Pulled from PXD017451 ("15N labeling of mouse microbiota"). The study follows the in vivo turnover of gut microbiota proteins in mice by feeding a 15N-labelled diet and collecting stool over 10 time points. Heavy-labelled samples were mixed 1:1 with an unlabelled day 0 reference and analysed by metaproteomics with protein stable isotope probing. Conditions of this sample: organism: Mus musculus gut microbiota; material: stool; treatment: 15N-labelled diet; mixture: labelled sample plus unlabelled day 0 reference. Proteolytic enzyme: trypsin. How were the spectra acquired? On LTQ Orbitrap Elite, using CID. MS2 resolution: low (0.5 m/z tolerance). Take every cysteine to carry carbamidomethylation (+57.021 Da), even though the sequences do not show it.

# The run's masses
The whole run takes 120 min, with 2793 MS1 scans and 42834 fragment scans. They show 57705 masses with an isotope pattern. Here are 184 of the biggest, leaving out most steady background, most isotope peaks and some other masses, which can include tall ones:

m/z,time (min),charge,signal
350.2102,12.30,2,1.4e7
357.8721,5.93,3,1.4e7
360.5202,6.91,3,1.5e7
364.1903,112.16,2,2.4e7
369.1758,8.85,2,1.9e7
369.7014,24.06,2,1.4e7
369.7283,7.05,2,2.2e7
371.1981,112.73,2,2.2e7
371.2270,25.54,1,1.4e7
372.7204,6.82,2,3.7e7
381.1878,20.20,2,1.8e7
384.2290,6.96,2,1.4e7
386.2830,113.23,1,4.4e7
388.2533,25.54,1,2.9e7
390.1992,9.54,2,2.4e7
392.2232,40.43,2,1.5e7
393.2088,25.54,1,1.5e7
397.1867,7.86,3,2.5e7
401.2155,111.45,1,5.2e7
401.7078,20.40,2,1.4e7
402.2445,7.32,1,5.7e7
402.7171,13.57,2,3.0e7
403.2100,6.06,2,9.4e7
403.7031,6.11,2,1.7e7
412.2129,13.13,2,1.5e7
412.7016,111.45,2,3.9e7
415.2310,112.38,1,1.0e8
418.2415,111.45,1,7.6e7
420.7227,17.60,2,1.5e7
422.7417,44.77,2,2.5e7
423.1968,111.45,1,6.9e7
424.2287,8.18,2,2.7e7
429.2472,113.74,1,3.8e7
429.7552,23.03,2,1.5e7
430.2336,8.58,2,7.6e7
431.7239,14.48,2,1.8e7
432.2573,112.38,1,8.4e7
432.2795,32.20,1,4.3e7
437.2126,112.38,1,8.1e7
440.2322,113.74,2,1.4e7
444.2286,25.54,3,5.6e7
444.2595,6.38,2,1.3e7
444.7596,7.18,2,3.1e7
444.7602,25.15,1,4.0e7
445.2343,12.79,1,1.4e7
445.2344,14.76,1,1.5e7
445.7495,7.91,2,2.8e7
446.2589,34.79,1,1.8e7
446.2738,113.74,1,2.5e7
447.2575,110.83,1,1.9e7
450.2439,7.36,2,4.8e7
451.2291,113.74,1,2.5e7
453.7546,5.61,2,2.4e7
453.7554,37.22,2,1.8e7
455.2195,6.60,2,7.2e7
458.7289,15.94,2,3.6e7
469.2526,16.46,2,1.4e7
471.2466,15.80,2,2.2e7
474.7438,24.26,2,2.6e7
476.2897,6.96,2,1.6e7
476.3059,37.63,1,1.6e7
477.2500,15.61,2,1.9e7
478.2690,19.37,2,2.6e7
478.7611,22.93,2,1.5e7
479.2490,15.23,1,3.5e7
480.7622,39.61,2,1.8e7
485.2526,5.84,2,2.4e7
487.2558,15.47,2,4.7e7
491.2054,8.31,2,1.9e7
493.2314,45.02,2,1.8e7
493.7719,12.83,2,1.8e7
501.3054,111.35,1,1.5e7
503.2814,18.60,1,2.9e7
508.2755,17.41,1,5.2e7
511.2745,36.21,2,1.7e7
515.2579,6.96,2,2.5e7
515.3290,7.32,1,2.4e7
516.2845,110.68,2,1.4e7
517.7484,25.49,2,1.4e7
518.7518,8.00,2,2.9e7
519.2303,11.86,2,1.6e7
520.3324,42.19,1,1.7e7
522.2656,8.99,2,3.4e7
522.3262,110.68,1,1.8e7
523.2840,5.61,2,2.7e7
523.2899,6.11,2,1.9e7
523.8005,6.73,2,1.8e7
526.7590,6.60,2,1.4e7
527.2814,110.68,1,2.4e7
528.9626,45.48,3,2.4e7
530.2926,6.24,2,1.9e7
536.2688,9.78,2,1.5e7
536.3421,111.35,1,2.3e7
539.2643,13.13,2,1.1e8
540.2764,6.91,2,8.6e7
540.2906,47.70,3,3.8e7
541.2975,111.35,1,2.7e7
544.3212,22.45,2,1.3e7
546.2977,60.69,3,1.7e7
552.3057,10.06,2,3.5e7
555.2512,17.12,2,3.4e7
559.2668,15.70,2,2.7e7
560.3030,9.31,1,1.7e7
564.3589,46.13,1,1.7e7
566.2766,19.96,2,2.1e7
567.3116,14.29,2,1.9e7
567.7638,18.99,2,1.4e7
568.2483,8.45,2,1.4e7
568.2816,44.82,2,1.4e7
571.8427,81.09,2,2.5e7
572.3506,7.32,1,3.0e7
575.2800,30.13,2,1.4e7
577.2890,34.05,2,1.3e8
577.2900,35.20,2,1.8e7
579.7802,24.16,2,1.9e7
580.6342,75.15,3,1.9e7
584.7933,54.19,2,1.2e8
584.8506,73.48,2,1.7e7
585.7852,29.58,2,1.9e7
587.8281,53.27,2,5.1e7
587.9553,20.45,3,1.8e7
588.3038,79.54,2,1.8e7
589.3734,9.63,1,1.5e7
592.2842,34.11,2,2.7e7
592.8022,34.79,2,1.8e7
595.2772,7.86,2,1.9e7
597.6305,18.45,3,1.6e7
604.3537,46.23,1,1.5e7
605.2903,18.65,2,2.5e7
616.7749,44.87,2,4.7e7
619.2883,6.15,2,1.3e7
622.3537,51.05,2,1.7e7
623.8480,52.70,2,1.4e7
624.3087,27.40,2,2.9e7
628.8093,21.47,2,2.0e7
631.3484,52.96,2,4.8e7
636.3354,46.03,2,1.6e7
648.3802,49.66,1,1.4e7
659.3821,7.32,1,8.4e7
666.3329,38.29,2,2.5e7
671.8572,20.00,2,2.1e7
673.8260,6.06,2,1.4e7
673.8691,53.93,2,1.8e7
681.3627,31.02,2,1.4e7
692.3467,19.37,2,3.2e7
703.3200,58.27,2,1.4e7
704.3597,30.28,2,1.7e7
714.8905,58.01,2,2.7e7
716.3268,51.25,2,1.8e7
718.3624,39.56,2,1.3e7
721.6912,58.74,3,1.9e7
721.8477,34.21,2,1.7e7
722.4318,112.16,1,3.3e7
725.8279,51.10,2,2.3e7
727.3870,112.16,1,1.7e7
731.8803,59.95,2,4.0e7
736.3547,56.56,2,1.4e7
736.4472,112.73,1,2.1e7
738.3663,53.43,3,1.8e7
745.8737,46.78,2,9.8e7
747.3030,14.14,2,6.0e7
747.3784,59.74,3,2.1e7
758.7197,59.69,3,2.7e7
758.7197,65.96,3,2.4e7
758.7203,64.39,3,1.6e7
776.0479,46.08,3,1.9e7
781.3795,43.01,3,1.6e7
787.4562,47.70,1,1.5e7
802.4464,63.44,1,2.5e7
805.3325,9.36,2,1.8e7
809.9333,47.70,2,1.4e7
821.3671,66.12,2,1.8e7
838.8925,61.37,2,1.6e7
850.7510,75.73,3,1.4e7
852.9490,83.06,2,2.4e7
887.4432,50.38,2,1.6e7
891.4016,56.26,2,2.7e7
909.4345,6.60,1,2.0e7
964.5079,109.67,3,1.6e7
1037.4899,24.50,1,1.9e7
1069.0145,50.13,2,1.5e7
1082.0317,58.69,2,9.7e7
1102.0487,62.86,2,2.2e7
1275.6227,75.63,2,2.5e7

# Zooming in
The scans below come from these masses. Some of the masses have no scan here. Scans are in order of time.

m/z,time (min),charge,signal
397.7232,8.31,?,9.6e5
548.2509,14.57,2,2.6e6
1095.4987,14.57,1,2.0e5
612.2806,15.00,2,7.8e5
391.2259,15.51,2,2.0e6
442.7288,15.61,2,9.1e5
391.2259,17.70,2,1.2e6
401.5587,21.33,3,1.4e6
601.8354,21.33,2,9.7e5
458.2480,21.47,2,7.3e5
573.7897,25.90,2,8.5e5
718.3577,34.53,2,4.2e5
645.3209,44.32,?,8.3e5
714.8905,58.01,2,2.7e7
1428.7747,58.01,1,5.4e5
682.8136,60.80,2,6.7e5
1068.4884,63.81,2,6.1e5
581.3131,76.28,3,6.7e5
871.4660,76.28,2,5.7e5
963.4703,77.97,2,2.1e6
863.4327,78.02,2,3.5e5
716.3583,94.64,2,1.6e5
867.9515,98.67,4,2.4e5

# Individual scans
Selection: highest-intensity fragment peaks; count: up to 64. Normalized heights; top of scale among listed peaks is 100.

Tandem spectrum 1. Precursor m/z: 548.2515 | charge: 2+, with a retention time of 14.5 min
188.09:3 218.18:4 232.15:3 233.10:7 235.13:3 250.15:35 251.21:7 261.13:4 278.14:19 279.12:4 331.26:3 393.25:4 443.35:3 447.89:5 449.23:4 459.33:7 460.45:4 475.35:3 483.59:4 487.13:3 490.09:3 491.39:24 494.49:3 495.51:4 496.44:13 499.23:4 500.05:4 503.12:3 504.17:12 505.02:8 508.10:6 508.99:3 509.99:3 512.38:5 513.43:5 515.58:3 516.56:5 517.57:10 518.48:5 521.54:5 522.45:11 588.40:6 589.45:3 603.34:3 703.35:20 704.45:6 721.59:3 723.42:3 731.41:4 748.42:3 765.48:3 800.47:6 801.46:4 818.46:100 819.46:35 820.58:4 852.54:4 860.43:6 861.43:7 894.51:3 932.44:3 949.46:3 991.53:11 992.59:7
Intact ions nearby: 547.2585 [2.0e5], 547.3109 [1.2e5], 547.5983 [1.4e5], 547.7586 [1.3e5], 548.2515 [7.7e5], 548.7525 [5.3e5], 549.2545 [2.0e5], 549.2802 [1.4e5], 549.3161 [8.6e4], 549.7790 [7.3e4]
Suggested sequence: YNN(+0.98)NLEEAK - probable, 95%
Assigned peaks: y7 (818.46); a2 (250.15); y7 M+1 (819.46); y6 (703.35); b2 (278.14); y4-NH3 (459.33); b7-NH3 (861.43); y6 M+1 (704.45); b7-H2O (860.43); y7-H2O (800.47); b3 (393.25); y2 (218.18); b2-NH3 (261.13); b6-H2O (731.41); b5-NH3 (603.34); b8 (949.46); b4-NH3 (490.09)

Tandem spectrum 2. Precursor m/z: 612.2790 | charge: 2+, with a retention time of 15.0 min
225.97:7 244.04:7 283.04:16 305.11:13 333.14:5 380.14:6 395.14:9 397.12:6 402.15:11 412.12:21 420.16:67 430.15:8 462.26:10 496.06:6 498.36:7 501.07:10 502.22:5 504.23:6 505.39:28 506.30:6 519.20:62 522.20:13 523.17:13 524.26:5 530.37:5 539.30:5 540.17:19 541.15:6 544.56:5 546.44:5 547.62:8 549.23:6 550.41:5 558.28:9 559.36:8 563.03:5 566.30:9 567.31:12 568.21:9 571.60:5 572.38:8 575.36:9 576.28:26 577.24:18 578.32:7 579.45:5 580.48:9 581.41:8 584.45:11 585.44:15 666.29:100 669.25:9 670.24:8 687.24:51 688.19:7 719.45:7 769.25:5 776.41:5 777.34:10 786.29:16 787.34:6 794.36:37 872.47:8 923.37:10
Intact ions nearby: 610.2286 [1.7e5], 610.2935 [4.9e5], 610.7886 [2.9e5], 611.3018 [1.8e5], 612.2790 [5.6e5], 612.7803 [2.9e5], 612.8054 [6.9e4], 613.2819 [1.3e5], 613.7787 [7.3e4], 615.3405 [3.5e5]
Suggested sequence: EGNEQFVDSAK - confident, 99%
Assigned peaks: y6 (666.29); y4 (420.16); y5 (519.20); b6-H2O (687.24); y7 (794.36); b4-H2O (412.12); b5-H2O (540.17); b3-H2O (283.04); b7-H2O (786.29); y3 (305.11); a4 or y4-H2O (402.15); y7-NH3 (777.34); y8 (923.37); y8++ (462.26); b5 (558.28); b4 (430.15)

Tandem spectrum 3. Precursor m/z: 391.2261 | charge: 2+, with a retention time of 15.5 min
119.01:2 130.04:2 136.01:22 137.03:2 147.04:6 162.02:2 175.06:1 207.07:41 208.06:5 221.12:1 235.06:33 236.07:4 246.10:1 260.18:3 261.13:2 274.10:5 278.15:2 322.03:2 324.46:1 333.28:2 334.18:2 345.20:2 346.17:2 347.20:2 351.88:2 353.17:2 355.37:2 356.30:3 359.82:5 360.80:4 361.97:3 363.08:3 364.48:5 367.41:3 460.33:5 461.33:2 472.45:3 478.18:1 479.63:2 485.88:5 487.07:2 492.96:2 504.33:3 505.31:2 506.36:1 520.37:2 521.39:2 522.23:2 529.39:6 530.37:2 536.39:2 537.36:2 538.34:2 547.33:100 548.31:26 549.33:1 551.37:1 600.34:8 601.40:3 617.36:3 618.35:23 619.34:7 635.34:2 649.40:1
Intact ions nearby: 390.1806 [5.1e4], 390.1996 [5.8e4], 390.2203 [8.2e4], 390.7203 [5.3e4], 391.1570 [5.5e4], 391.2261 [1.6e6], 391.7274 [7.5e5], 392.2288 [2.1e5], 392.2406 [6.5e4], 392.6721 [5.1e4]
Suggested sequence: YASSLIK - possible, 50%; or AYSLSLK - unlikely, 20%; or AYSSLIK - unlikely, 20%; or SFSTVLK - unlikely, 5%
Different peptides fit this precursor.
Assigned peaks (best match): y5 (547.33); a2 (207.07); b2 (235.06); y5 M+1 (548.31); y6 (618.35); y6-H2O (600.34); y6 M+1 (619.34); y1 (147.04); y5-H2O (529.39); y4 (460.33); y2 (260.18); b5-H2O (504.33); b6-H2O (617.36); y3-NH3 (356.30); y1-NH3 (130.04); b3 (322.03); y4 M+1 (461.33)

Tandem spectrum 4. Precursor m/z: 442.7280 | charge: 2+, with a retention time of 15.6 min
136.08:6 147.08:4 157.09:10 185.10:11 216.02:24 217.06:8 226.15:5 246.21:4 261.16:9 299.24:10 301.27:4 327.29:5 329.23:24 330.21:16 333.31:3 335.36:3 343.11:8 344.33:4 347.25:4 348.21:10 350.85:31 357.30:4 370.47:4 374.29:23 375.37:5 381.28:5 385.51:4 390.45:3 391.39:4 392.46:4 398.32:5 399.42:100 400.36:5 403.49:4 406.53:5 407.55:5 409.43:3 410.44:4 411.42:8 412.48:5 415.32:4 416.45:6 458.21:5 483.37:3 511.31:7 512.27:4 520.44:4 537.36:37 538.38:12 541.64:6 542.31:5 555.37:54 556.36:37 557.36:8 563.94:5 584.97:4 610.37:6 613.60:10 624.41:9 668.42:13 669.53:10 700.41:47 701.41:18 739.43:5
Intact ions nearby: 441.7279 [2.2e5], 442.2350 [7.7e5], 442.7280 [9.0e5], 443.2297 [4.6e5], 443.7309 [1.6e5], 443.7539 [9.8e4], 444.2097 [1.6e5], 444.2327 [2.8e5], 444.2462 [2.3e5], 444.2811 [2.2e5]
Suggested sequence: SPYYINK - confident, 99%
Assigned peaks: y6++ (399.42); y5 (700.41); y4 (537.36); y5++ (350.85); y3 (374.29); y5 M+1 (701.41); y4 M+1 (538.38); b2 (185.10); b3 (348.21); a2 (157.09); b5 (624.41); y2 (261.16); b4 (511.31); Y immonium (136.08); y3 M+1 (375.37); y1 (147.08); y3-NH3 (357.30)

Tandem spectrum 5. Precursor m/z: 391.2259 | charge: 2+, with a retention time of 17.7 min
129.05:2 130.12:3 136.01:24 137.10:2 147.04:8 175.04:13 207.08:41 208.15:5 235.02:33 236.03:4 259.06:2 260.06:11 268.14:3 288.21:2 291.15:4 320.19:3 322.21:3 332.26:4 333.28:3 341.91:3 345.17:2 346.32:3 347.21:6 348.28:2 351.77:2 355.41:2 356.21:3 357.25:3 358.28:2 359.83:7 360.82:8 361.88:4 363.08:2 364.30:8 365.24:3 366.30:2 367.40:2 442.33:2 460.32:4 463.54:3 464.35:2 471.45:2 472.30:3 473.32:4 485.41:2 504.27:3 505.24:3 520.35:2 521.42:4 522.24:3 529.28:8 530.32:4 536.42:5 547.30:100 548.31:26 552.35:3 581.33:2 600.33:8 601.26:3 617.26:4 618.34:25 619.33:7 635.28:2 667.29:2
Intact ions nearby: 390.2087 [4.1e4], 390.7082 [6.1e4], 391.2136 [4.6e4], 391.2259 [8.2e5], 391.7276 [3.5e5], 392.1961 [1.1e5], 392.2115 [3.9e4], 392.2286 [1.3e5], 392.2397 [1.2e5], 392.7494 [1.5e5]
Suggested sequence: AYSLSLK - unlikely, 35%; or YASSLIK - unlikely, 25%; or AYSSLIK - unlikely, 15%; or SFSTVLK - unlikely, 10%
Different peptides fit this precursor.
Assigned peaks (best match): y5 (547.30); a2 (207.08); b2 (235.02); y5 M+1 (548.31); Y immonium (136.01); y2 (260.06); y1 (147.04); y5-H2O (529.28); y3 (347.21); y4 (460.32); b6-H2O (617.26); b5-H2O (504.27); b6 (635.28); y1-H2O (129.05)

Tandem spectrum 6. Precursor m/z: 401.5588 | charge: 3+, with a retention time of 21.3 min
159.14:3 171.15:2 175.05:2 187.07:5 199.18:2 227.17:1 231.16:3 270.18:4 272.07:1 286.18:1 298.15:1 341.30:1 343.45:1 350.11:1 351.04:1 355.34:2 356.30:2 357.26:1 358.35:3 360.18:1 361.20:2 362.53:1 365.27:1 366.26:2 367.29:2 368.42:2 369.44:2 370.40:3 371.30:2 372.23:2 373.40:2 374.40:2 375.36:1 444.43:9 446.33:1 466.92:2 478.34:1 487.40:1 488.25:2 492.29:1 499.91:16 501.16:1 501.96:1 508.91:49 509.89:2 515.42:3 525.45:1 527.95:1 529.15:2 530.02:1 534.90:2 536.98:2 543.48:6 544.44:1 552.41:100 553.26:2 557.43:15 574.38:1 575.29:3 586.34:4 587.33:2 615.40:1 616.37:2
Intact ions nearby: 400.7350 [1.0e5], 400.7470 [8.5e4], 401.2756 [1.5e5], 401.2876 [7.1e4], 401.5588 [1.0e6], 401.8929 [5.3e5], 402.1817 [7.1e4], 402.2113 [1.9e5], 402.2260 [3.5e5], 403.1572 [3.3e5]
Suggested sequence: VSEGDVIKVEK - confident, 99%
Assigned peaks: y10++ (552.41); y9++ (508.91); y9-H2O++ (499.91); y8++ (444.43); b2 (187.07); a2 (159.14)

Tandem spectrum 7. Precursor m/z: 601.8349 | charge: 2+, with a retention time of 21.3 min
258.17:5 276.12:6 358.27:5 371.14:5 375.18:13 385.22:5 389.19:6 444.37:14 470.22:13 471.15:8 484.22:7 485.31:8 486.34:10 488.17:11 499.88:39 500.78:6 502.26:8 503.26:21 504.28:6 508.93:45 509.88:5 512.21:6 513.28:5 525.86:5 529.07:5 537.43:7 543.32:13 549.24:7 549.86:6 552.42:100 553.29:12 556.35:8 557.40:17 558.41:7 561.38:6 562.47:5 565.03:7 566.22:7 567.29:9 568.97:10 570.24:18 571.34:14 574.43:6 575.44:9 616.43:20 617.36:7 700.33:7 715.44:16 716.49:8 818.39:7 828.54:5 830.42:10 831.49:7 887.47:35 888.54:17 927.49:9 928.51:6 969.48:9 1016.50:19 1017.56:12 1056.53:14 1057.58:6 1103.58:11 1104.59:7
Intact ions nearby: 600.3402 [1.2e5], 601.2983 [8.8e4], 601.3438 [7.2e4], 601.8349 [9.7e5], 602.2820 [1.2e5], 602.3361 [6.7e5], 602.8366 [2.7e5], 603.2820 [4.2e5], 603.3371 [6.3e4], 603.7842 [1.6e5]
Same neutral mass as scan 6, in a different charge state and at about the same time. Shared peaks include that scan's y8++, y9++ and y10++.
Suggested sequence: VSEGDVIKVEK - confident, 99%
Assigned peaks: y10++ (552.42); y9++ (508.93); y9-H2O++ (499.88); y8 (887.47); y4 (503.26); y5 (616.43); y9 (1016.50); y8 M+1 (888.54); y6 (715.44); y8++ (444.37); b10 (1056.53); b5-H2O (470.22); y10-H2O++ (543.32); y3 (375.18); y9 M+1 (1017.56); b5 (488.17); y10 (1103.58); y7 (830.42); y4-NH3 (486.34); b9 (927.49); y6 M+1 (716.49); y4-H2O (485.31); y5 M+1 (617.36); y10 M+1 (1104.59); b7 (700.33); y2 (276.12); b9 M+1 (928.51); b10 M+1 (1057.58); y4 M+1 (504.28); b8 (828.54); y2-H2O (258.17)

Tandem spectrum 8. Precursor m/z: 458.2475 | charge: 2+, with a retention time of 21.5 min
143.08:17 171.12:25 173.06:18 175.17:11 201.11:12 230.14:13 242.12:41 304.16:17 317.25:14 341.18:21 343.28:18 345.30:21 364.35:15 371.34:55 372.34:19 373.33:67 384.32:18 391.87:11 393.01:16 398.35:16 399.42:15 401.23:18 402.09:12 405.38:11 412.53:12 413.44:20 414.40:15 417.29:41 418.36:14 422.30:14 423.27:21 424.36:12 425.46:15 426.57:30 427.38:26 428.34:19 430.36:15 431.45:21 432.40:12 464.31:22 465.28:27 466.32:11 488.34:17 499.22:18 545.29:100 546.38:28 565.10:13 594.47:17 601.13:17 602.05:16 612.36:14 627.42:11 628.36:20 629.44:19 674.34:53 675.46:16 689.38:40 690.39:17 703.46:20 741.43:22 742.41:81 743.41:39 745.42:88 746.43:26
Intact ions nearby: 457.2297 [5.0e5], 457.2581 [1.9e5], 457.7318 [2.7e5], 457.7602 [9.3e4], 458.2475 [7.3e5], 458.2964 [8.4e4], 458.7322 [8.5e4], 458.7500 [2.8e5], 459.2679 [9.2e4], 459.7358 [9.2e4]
Suggested sequence: GIAEGALER - confident, 99%
Assigned peaks: y5 (545.29); y7 (745.42); y7++ (373.33); b4 (371.34); y6 (674.34); b3 (242.12); y3 (417.29); y5 M+1 (546.38); y7 M+1 (746.43); b2 (171.12); b8 (741.43); b4 M+1 (372.34); b6 (499.22); a2 (143.08); y2 (304.16); y4 (488.34); y6 M+1 (675.46); y3 M+1 (418.36); b7 (612.36); y1 (175.17)

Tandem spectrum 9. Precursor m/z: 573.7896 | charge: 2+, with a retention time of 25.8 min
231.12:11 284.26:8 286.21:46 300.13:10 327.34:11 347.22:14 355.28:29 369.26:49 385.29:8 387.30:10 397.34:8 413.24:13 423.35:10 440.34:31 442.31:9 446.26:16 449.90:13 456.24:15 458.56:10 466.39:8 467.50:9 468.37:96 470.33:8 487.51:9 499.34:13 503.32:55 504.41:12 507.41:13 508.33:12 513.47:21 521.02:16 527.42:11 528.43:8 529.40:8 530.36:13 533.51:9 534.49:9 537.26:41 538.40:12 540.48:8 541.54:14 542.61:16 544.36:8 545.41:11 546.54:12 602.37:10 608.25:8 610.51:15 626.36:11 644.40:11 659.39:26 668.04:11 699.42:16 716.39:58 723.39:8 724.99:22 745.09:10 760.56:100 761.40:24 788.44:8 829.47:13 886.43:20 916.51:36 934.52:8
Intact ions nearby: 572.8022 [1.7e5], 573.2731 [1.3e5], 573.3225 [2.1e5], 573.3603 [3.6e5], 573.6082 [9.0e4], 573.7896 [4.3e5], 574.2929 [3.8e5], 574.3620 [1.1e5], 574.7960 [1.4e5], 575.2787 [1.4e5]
Suggested sequence: TESLGGVGVDGR - confident, 99%
Assigned peaks: y8 (716.39); y5 (503.32); y10 (916.51); y7 (659.39); y8-NH3 (699.42); y4 (446.26); y3 (347.22); y9 (829.47); b4-H2O (413.24); y5 M+1 (504.41); b7-H2O (626.36); b7 (644.40); b2 (231.12); y6 (602.37); b3-H2O (300.13); b5-H2O (470.33)

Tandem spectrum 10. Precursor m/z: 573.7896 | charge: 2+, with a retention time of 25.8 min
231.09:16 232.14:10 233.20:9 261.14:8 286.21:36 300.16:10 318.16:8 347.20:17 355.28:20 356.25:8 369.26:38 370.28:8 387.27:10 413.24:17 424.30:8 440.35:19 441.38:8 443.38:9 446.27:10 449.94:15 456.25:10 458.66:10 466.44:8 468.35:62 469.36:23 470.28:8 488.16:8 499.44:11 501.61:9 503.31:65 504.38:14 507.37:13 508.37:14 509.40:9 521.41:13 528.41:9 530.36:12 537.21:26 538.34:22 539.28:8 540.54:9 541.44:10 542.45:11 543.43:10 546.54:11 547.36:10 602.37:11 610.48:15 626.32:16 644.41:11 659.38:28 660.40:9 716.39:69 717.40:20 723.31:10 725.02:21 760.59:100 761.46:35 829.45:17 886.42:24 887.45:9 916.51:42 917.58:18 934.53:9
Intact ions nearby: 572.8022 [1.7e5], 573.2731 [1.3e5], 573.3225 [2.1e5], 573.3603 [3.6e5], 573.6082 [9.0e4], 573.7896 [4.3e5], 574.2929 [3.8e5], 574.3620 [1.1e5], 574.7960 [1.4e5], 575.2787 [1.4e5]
Same precursor as scan 9 and at about the same time. Shared peaks include scan 9's y3, y4, y5, y6, y7, y8, y9 and y10.
Suggested sequence: TESLGGVGVDGR - confident, 99%
Assigned peaks: y8 (716.39); y5 (503.31); y10 (916.51); y7 (659.38); y8 M+1 (717.40); y10 M+1 (917.58); b4-H2O (413.24); y3 (347.20); y9 (829.45); b2 (231.09); b7-H2O (626.32); y5 M+1 (504.38); y6 (602.37); b7 (644.41); y4 (446.27); y2 (232.14); b3-H2O (300.16); y7 M+1 (660.40); b5 (488.16); b3 (318.16)

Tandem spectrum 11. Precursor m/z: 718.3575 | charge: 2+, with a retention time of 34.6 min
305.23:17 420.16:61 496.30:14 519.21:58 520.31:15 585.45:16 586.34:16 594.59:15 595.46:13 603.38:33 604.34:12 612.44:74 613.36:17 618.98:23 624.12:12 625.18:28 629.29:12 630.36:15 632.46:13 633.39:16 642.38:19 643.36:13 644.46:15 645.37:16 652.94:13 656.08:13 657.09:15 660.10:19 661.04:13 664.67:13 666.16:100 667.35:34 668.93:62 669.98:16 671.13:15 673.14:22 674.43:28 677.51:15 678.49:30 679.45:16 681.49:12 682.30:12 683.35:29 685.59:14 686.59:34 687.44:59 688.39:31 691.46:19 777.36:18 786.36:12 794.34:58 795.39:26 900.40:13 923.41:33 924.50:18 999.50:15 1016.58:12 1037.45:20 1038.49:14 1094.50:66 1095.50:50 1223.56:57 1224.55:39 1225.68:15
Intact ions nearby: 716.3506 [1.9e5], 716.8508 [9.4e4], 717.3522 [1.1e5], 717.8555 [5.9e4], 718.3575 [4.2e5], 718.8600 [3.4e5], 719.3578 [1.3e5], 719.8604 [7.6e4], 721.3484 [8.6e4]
Relative to scan 2, this peptide measures about 212.16 Da heavier. The peaks in common include scan 2's y3, y4, y5, y6, y7 and y8. Moved by the same mass: scan 2's b4 to 642.38 (b6 here).
Suggested sequence: VLEGNEQFVDSAK - confident, 99%
Assigned peaks: y6 (666.16); y11++ (612.44); y10 (1094.50); y12++ (668.93); y4 (420.16); y5 (519.21); y7 (794.34); y11 (1223.56); y10 M+1 (1095.50); y11 M+1 (1224.55); y6 M+1 (667.35); y8 (923.41); b6-NH3 (625.18); y7 M+1 (795.39); y9 (1037.45); b6 (642.38); y8 M+1 (924.50); y7-NH3 (777.36); y3 (305.23); b9-NH3 (999.50); y5 M+1 (520.31); y9 M+1 (1038.49); b8-NH3 (900.40); b9 (1016.58)

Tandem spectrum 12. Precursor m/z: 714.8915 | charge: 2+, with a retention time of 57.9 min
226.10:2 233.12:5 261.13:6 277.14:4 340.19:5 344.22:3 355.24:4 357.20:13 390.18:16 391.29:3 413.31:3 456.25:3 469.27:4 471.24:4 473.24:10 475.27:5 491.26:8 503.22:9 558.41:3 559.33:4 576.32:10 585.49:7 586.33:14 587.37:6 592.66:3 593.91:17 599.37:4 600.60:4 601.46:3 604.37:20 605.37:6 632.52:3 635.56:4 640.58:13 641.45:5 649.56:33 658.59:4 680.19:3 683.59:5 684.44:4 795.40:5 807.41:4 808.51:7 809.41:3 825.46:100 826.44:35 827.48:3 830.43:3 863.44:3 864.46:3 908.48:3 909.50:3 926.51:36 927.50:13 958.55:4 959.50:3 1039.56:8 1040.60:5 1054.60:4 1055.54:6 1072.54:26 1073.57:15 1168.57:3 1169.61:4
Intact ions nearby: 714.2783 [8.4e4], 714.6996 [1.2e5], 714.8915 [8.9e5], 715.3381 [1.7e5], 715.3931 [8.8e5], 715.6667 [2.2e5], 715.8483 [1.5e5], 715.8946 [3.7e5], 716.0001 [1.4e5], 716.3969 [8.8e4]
Suggested sequence: LFEITPEKNPQL - confident, 99%
Assigned peaks: y7 (825.46); y8 (926.51); y7 M+1 (826.44); b11++ or y11-H2O++ (649.56); b9 (1072.54); b5 (604.37); b3 (390.18); b9 M+1 (1073.57); b5-H2O (586.33); y8 M+1 (927.50); y3 (357.20); a5 (576.32); b4 (503.22); y9 (1039.56); b9-NH3 (1055.54); b5 M+1 (605.37); b2 (261.13); b5-H2O M+1 (587.37); a2 (233.12); y9 M+1 (1040.60); a4 (475.27); y3-NH3 (340.19); b9-H2O (1054.60); b8 (958.55); y5 (599.37); y7-H2O (807.41); y4 (471.24); b10 (1169.61); y8-NH3 (909.50); b3 M+1 (391.29); y10 (1168.57); y7++ (413.31); b8 M+1 (959.50); b7 (830.43); y8-H2O (908.48)

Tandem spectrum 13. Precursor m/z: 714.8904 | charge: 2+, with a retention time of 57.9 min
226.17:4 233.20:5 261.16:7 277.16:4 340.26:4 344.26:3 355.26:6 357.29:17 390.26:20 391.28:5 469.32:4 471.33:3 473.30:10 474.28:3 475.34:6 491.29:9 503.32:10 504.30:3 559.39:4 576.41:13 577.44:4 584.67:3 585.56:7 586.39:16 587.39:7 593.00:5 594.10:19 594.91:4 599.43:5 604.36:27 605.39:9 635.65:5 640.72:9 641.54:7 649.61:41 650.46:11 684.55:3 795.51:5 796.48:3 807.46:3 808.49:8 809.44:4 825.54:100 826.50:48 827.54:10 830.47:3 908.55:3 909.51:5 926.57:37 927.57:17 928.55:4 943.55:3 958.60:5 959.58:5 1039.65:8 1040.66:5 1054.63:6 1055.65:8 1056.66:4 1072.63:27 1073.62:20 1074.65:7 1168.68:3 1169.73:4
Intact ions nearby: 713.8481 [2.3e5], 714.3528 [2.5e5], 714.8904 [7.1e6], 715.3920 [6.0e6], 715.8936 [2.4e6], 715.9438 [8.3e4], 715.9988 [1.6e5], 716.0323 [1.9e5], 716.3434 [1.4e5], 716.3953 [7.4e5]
Same precursor as scan 12 and at about the same time. Recurring here: that scan's b10, y3, y4, y5, y7, y8, y9 and y10.
Suggested sequence: LFEITPEKNPQL - confident, 99%
Assigned peaks: y7 (825.54); y7 M+1 (826.50); b11++ or y11-H2O++ (649.61); y8 (926.57); b5 (604.36); b9 (1072.63); b9 M+1 (1073.62); b3 (390.26); y3 (357.29); y8 M+1 (927.57); b5-H2O (586.39); a5 (576.41); b4 (503.32); b5 M+1 (605.39); y9 (1039.65); y7-NH3 (808.49); b9-NH3 (1055.65); b2 (261.16); a4 (475.34); b9-H2O (1054.63); b8 (958.60); y9 M+1 (1040.66); y5 (599.43); b3 M+1 (391.28); y8-NH3 (909.51); a2 (233.20); y3-NH3 (340.26); y7-NH3 M+1 (809.44); b9-NH3 M+1 (1056.66); b10 (1169.73); y10 (1168.68); b4 M+1 (504.30); y4 (471.33); b7 (830.47); y8-H2O (908.55); y7-H2O (807.46)

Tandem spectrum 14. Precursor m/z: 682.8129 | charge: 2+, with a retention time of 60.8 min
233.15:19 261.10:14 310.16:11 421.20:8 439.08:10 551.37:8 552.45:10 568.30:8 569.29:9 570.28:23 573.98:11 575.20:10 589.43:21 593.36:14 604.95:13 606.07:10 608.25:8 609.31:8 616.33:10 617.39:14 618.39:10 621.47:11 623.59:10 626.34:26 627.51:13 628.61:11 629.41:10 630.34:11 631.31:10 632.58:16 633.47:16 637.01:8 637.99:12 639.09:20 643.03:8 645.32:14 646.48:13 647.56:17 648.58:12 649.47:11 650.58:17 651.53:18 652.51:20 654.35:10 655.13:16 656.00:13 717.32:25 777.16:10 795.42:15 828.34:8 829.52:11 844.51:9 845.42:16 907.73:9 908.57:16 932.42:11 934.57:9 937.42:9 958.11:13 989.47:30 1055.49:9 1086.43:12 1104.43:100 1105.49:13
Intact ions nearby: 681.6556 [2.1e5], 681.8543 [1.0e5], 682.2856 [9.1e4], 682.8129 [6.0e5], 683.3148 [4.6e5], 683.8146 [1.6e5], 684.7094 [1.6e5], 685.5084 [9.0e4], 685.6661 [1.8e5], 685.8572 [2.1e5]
Suggested sequence: LFDGSQFMEYK - confident, 99%
Assigned peaks: y9 (1104.43); y8 (989.47); y10++ (626.34); y5 (717.32); y4 (570.28); a2 (233.15); y6 (845.42); b7 (795.42); b2 (261.10); y9 M+1 (1105.49); y9-H2O (1086.43); y2 (310.16); y7 (932.42); b6-H2O (630.34); b9 (1055.49); y3-H2O (421.20); y6-NH3 (828.34)

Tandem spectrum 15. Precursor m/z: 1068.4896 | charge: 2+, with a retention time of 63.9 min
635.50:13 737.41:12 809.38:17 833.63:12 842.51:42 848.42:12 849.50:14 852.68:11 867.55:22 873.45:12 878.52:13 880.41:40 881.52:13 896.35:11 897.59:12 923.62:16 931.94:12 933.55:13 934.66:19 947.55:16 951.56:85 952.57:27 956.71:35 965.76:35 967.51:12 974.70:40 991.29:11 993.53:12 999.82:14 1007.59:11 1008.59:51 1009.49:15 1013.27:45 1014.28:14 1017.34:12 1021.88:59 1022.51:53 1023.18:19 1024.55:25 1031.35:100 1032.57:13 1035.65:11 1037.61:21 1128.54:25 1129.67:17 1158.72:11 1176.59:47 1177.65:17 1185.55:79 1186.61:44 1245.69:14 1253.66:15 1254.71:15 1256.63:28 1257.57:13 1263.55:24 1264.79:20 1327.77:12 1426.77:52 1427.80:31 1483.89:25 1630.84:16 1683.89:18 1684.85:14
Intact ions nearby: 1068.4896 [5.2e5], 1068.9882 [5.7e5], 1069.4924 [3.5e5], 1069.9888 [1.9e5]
Suggested sequence: TLHPDNMAAGPASYGFTDTLG - confident, 99%
Assigned peaks: y10 (1031.35); b9 (951.56); y12 (1185.55); b14 (1426.77); b10 (1008.59); b12 (1176.59); y12 M+1 (1186.61); b8 (880.41); b19++ (974.70); b14 M+1 (1427.80); y13 (1256.63); b9 M+1 (952.57); y11 (1128.54); b15 (1483.89); b13 (1263.55); b12 M+1 (1177.65); y11 M+1 (1129.67); b7 (809.38); b16 (1630.84); a9 (923.62); b10 M+1 (1009.49); b13-H2O (1245.69); b9-H2O (933.55); b8 M+1 (881.52); y13 M+1 (1257.57); y8 (873.45); y14 (1327.77); b12-H2O (1158.72)

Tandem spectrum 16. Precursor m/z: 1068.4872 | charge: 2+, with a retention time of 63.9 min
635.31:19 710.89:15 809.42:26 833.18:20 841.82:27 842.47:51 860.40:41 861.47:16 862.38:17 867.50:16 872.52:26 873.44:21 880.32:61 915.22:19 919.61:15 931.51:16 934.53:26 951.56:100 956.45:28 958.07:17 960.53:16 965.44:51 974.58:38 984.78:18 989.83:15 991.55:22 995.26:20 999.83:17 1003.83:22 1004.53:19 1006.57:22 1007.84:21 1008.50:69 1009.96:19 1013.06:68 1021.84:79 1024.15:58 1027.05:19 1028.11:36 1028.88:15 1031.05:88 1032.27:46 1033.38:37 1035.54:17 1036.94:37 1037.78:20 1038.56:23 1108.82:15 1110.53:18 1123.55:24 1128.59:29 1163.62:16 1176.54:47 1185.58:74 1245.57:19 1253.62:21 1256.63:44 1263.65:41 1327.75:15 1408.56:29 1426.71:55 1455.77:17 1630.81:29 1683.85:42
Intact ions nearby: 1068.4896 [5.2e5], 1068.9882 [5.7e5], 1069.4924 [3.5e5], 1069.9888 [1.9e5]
Same precursor as scan 15 and at about the same time. Shared peaks include that scan's b14, b16, b19++, y8, y11, y12, y13 and y14.
Suggested sequence: TLHPDNMAAGPASYGFTDTLG - confident, 99%
Assigned peaks: b9 (951.56); b20++ (1031.05); y12 (1185.58); b10 (1008.50); b8 (880.32); b14 (1426.71); b12 (1176.54); y13 (1256.63); b13 (1263.65); b19++ (974.58); b16 (1630.81); y11 (1128.59); b9-NH3 (934.53); b7 (809.42); b10-NH3 (991.55); y8 (873.44); y6-H2O (635.31); b13-H2O (1245.57); y11-H2O (1110.53); b8-H2O (862.38); y9 (960.53); y14 (1327.75)

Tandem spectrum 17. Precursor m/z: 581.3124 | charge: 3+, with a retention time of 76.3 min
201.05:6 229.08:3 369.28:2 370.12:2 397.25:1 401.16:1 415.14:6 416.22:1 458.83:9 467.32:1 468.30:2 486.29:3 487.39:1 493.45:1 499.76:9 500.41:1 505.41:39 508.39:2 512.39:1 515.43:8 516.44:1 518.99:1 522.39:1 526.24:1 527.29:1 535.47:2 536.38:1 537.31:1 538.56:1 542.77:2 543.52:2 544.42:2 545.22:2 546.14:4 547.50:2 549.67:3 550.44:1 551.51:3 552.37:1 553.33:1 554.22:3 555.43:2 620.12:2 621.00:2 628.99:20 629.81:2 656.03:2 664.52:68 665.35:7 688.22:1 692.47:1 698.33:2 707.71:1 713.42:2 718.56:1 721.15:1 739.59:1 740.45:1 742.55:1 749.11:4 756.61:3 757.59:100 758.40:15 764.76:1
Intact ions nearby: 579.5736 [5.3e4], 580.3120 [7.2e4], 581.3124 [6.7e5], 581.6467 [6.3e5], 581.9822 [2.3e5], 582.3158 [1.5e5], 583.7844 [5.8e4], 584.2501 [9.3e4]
Suggested sequence: DLWAQVLDLQKQER - confident, 99%
Assigned peaks: y12++ (757.59); y11++ (664.52); y12+++ (505.41); y10++ (628.99); y12-NH3+++ or y12-H2O+++ (499.76); y7++ (458.83); y8++ (515.43); a2 (201.05); b4 (486.29); b2 (229.08); b4 M+1 (487.39)

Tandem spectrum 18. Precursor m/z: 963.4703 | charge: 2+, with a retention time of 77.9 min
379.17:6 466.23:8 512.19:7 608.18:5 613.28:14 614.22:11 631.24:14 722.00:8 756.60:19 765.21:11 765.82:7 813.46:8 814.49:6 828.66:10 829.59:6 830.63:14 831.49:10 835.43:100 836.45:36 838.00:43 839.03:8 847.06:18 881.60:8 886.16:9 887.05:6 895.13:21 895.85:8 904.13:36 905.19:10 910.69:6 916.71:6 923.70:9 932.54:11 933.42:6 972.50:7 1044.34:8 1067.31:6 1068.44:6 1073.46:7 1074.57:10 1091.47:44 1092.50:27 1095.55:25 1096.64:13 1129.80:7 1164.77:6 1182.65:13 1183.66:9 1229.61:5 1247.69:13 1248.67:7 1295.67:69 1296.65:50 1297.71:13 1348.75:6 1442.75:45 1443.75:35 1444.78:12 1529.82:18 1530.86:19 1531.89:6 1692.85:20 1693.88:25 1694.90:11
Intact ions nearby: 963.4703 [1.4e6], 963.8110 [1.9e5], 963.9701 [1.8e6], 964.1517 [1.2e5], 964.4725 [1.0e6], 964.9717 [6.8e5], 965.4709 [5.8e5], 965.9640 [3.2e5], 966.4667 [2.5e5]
Suggested sequence: TFTDLTRPYSIFSYNT - confident, 99%
Assigned peaks: b7 (835.43); b11 (1295.67); b11 M+1 (1296.65); b12 (1442.75); y9 (1091.47); b7 M+1 (836.45); b15++ or y15-H2O++ (904.13); b12 M+1 (1443.75); y9 M+1 (1092.50); b14 M+1 (1693.88); b9 (1095.55); b14 (1692.85); b13 M+1 (1530.86); b14++ (847.06); b13 (1529.82); y5-H2O (613.28); y5 (631.24); y14-H2O++ (830.63); b10 (1182.65); b9 M+1 (1096.64); y10 (1247.69); b8 (932.54); y9-NH3 (1074.57); b10 M+1 (1183.66); b12++ (722.00); y7-H2O (813.46); y4-H2O (466.23); y10 M+1 (1248.67); y9-H2O (1073.46); b8 M+1 (933.42); y11 (1348.75); y3-H2O (379.17); y10-H2O (1229.61)

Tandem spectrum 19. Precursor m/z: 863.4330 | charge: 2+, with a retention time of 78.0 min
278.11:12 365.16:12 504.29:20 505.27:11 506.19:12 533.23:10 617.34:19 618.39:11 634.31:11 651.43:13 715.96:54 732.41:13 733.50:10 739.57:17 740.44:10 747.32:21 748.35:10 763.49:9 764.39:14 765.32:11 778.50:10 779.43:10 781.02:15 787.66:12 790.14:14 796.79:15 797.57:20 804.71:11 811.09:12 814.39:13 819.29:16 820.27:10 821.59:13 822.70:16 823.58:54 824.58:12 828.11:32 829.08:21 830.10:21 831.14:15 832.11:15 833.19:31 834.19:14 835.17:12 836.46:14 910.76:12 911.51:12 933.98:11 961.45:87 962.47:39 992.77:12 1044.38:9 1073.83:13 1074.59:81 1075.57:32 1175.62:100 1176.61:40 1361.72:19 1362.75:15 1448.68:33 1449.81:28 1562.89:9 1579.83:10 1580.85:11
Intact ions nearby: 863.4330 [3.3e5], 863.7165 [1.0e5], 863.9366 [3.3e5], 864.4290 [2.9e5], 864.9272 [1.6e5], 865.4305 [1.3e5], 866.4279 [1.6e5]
Suggested sequence: YNSWTLDNDIMLIK - confident, 99%
Assigned peaks: y10 (1175.62); y8 (961.45); y9 (1074.59); y12-H2O++ (715.96); y10 M+1 (1176.61); y8 M+1 (962.47); y12 (1448.68); y9 M+1 (1075.57); y12 M+1 (1449.81); b6-H2O (747.32); y4 (504.29); y11 (1361.72); y5 (617.34); y11 M+1 (1362.75); y6 (732.41); b2 (278.11); b3 (365.16); b6 (765.32); b13 M+1 (1580.85); b5-H2O (634.31); b13 (1579.83); b4-H2O (533.23); y13 (1562.89)

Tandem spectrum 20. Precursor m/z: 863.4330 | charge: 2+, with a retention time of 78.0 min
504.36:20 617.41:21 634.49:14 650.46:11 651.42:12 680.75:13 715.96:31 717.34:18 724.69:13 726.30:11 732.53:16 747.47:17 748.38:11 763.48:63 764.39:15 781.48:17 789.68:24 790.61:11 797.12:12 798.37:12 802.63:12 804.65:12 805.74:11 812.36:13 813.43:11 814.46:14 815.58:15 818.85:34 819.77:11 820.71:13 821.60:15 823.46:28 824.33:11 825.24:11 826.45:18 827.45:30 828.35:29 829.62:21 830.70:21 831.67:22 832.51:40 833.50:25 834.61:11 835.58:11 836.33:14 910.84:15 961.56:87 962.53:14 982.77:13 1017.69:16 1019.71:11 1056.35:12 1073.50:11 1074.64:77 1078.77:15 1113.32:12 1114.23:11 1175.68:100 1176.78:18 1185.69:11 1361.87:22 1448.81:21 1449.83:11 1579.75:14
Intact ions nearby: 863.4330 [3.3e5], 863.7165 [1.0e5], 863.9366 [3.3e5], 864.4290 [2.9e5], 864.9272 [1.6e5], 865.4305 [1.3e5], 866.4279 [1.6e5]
Same precursor as scan 19 and at about the same time. The peaks in common include scan 19's y4, y5, y6, y8, y9, y10, y11 and y12.
Suggested sequence: YNSWTLDNDIMLIK - confident, 99%
Assigned peaks: y10 (1175.68); y8 (961.56); y9 (1074.64); y12-H2O++ (715.96); y11 (1361.87); y12 (1448.81); y5 (617.41); y4 (504.36); y10 M+1 (1176.78); b6-H2O (747.47); y6 (732.53); b13 (1579.75); y8 M+1 (962.53); y12 M+1 (1449.83)

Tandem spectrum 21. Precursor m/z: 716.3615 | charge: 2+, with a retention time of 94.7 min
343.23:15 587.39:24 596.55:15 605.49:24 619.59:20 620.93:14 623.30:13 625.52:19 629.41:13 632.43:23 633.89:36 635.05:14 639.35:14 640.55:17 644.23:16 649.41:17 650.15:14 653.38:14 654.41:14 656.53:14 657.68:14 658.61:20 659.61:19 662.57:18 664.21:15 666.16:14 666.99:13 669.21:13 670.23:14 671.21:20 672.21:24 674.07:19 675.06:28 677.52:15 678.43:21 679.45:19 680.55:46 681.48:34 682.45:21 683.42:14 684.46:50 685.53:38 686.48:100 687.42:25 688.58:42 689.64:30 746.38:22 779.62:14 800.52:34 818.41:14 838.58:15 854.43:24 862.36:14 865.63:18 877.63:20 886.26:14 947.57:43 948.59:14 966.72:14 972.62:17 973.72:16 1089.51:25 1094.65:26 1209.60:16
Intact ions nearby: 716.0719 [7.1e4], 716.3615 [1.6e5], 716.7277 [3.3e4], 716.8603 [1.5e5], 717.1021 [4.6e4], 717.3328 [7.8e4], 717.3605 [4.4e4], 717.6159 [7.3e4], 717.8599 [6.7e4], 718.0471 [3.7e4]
Suggested sequence: SRVPFVNFFDGF - probable, 90%
Assigned peaks: b6 (686.48); b8 (947.57); b11++ (633.89); b7 (800.52); b9 (1094.65); y9 (1089.51); b6 M+1 (687.42); b5 (587.39); y5 (632.43); y6 (746.38); b10 (1209.60); b3 (343.23); b8 M+1 (948.59)

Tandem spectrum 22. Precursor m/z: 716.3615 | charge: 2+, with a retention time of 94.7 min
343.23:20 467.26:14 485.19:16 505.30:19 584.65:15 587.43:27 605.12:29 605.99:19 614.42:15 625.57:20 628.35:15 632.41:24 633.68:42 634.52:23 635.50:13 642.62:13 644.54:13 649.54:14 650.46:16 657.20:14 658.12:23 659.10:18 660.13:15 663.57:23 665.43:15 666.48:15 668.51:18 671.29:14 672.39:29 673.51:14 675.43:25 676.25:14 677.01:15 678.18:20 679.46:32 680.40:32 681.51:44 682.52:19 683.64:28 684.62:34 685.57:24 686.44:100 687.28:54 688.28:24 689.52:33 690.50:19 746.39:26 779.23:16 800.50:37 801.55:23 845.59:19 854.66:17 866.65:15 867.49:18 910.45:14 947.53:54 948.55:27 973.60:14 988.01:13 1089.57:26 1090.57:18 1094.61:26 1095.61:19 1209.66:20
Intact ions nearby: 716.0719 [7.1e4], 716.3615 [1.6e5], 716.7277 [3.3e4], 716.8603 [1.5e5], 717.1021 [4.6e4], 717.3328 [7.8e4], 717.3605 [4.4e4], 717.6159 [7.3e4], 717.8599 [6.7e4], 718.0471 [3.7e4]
Same precursor as scan 21 and at about the same time. The peaks in common include that scan's b6, b7, b8, b9, b10, y5, y6 and y9.
Suggested sequence: SRVPFVNFFDGF - probable, 90%
Assigned peaks: b6 (686.44); b8 (947.53); b6 M+1 (687.28); b7 (800.50); b5 (587.43); b8 M+1 (948.55); y9 (1089.57); b9 (1094.61); y6 (746.39); y5 (632.41); b7 M+1 (801.55); b10 (1209.66); b3 (343.23); b9 M+1 (1095.61); y9 M+1 (1090.57); b6-H2O (668.51); y4 (485.19); y4-H2O (467.26)

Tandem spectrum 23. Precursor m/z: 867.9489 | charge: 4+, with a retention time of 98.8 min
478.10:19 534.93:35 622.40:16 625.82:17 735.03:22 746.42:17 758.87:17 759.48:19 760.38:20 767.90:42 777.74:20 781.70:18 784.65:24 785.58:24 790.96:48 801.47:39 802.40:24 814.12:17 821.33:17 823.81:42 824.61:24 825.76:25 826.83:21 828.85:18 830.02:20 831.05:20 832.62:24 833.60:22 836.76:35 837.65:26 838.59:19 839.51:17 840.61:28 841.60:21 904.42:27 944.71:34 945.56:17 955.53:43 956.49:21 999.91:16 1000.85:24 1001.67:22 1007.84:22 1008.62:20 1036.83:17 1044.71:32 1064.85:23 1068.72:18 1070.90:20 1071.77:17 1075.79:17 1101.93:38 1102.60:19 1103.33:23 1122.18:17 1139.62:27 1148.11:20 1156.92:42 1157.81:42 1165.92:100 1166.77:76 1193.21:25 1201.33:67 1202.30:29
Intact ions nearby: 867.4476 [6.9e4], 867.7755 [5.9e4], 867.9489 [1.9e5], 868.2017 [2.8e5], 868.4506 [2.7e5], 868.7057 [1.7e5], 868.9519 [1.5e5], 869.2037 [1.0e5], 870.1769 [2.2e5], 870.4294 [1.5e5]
Suggested sequence: TNDRPSIGNLAGANSLLNALPEEVIQHTFNLK with a sodium ion in place of a proton (+21.982 Da); the site is not settled - probable, 90%
Assigned peaks: y21++ (1165.92); y22++ (1201.33); b9 (955.53); y22+++ (801.47); y19++ (1101.93); b10++ (534.93); y16++ (944.71); y18++ (1044.71); b11 (1139.62); b7 (784.65); y8 (1000.85); b15++ or y19+++ (735.03); b9 M+1 (956.49); y6 (759.48); b10 (1068.72); y5 (622.40)

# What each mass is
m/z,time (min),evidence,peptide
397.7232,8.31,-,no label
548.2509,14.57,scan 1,YNN(+0.98)NLEEAK
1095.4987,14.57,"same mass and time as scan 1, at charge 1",YNN(+0.98)NLEEAK
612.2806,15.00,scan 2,EGNEQFVDSAK
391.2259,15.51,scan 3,YASSLIK (only a guess)
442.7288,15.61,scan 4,SPYYINK
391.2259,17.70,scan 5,AYSLSLK (only a guess)
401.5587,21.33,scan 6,VSEGDVIKVEK
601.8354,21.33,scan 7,VSEGDVIKVEK
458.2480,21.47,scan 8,GIAEGALER
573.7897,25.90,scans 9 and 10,TESLGGVGVDGR
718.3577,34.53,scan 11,VLEGNEQFVDSAK
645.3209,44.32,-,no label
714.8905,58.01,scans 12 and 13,LFEITPEKNPQL
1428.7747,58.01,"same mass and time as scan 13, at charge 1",LFEITPEKNPQL
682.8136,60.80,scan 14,LFDGSQFMEYK
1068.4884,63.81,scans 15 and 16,TLHPDNMAAGPASYGFTDTLG
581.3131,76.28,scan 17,DLWAQVLDLQKQER
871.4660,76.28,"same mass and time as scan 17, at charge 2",DLWAQVLDLQKQER
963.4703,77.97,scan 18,TFTDLTRPYSIFSYNT
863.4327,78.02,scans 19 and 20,YNSWTLDNDIMLIK
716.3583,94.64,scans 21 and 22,SRVPFVNFFDGF
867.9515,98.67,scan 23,"TNDRPSIGNLAGANSLLNALPEEVIQHTFNLK and a sodium ion in place of a proton (+21.982 Da), position not fixed by the fragments"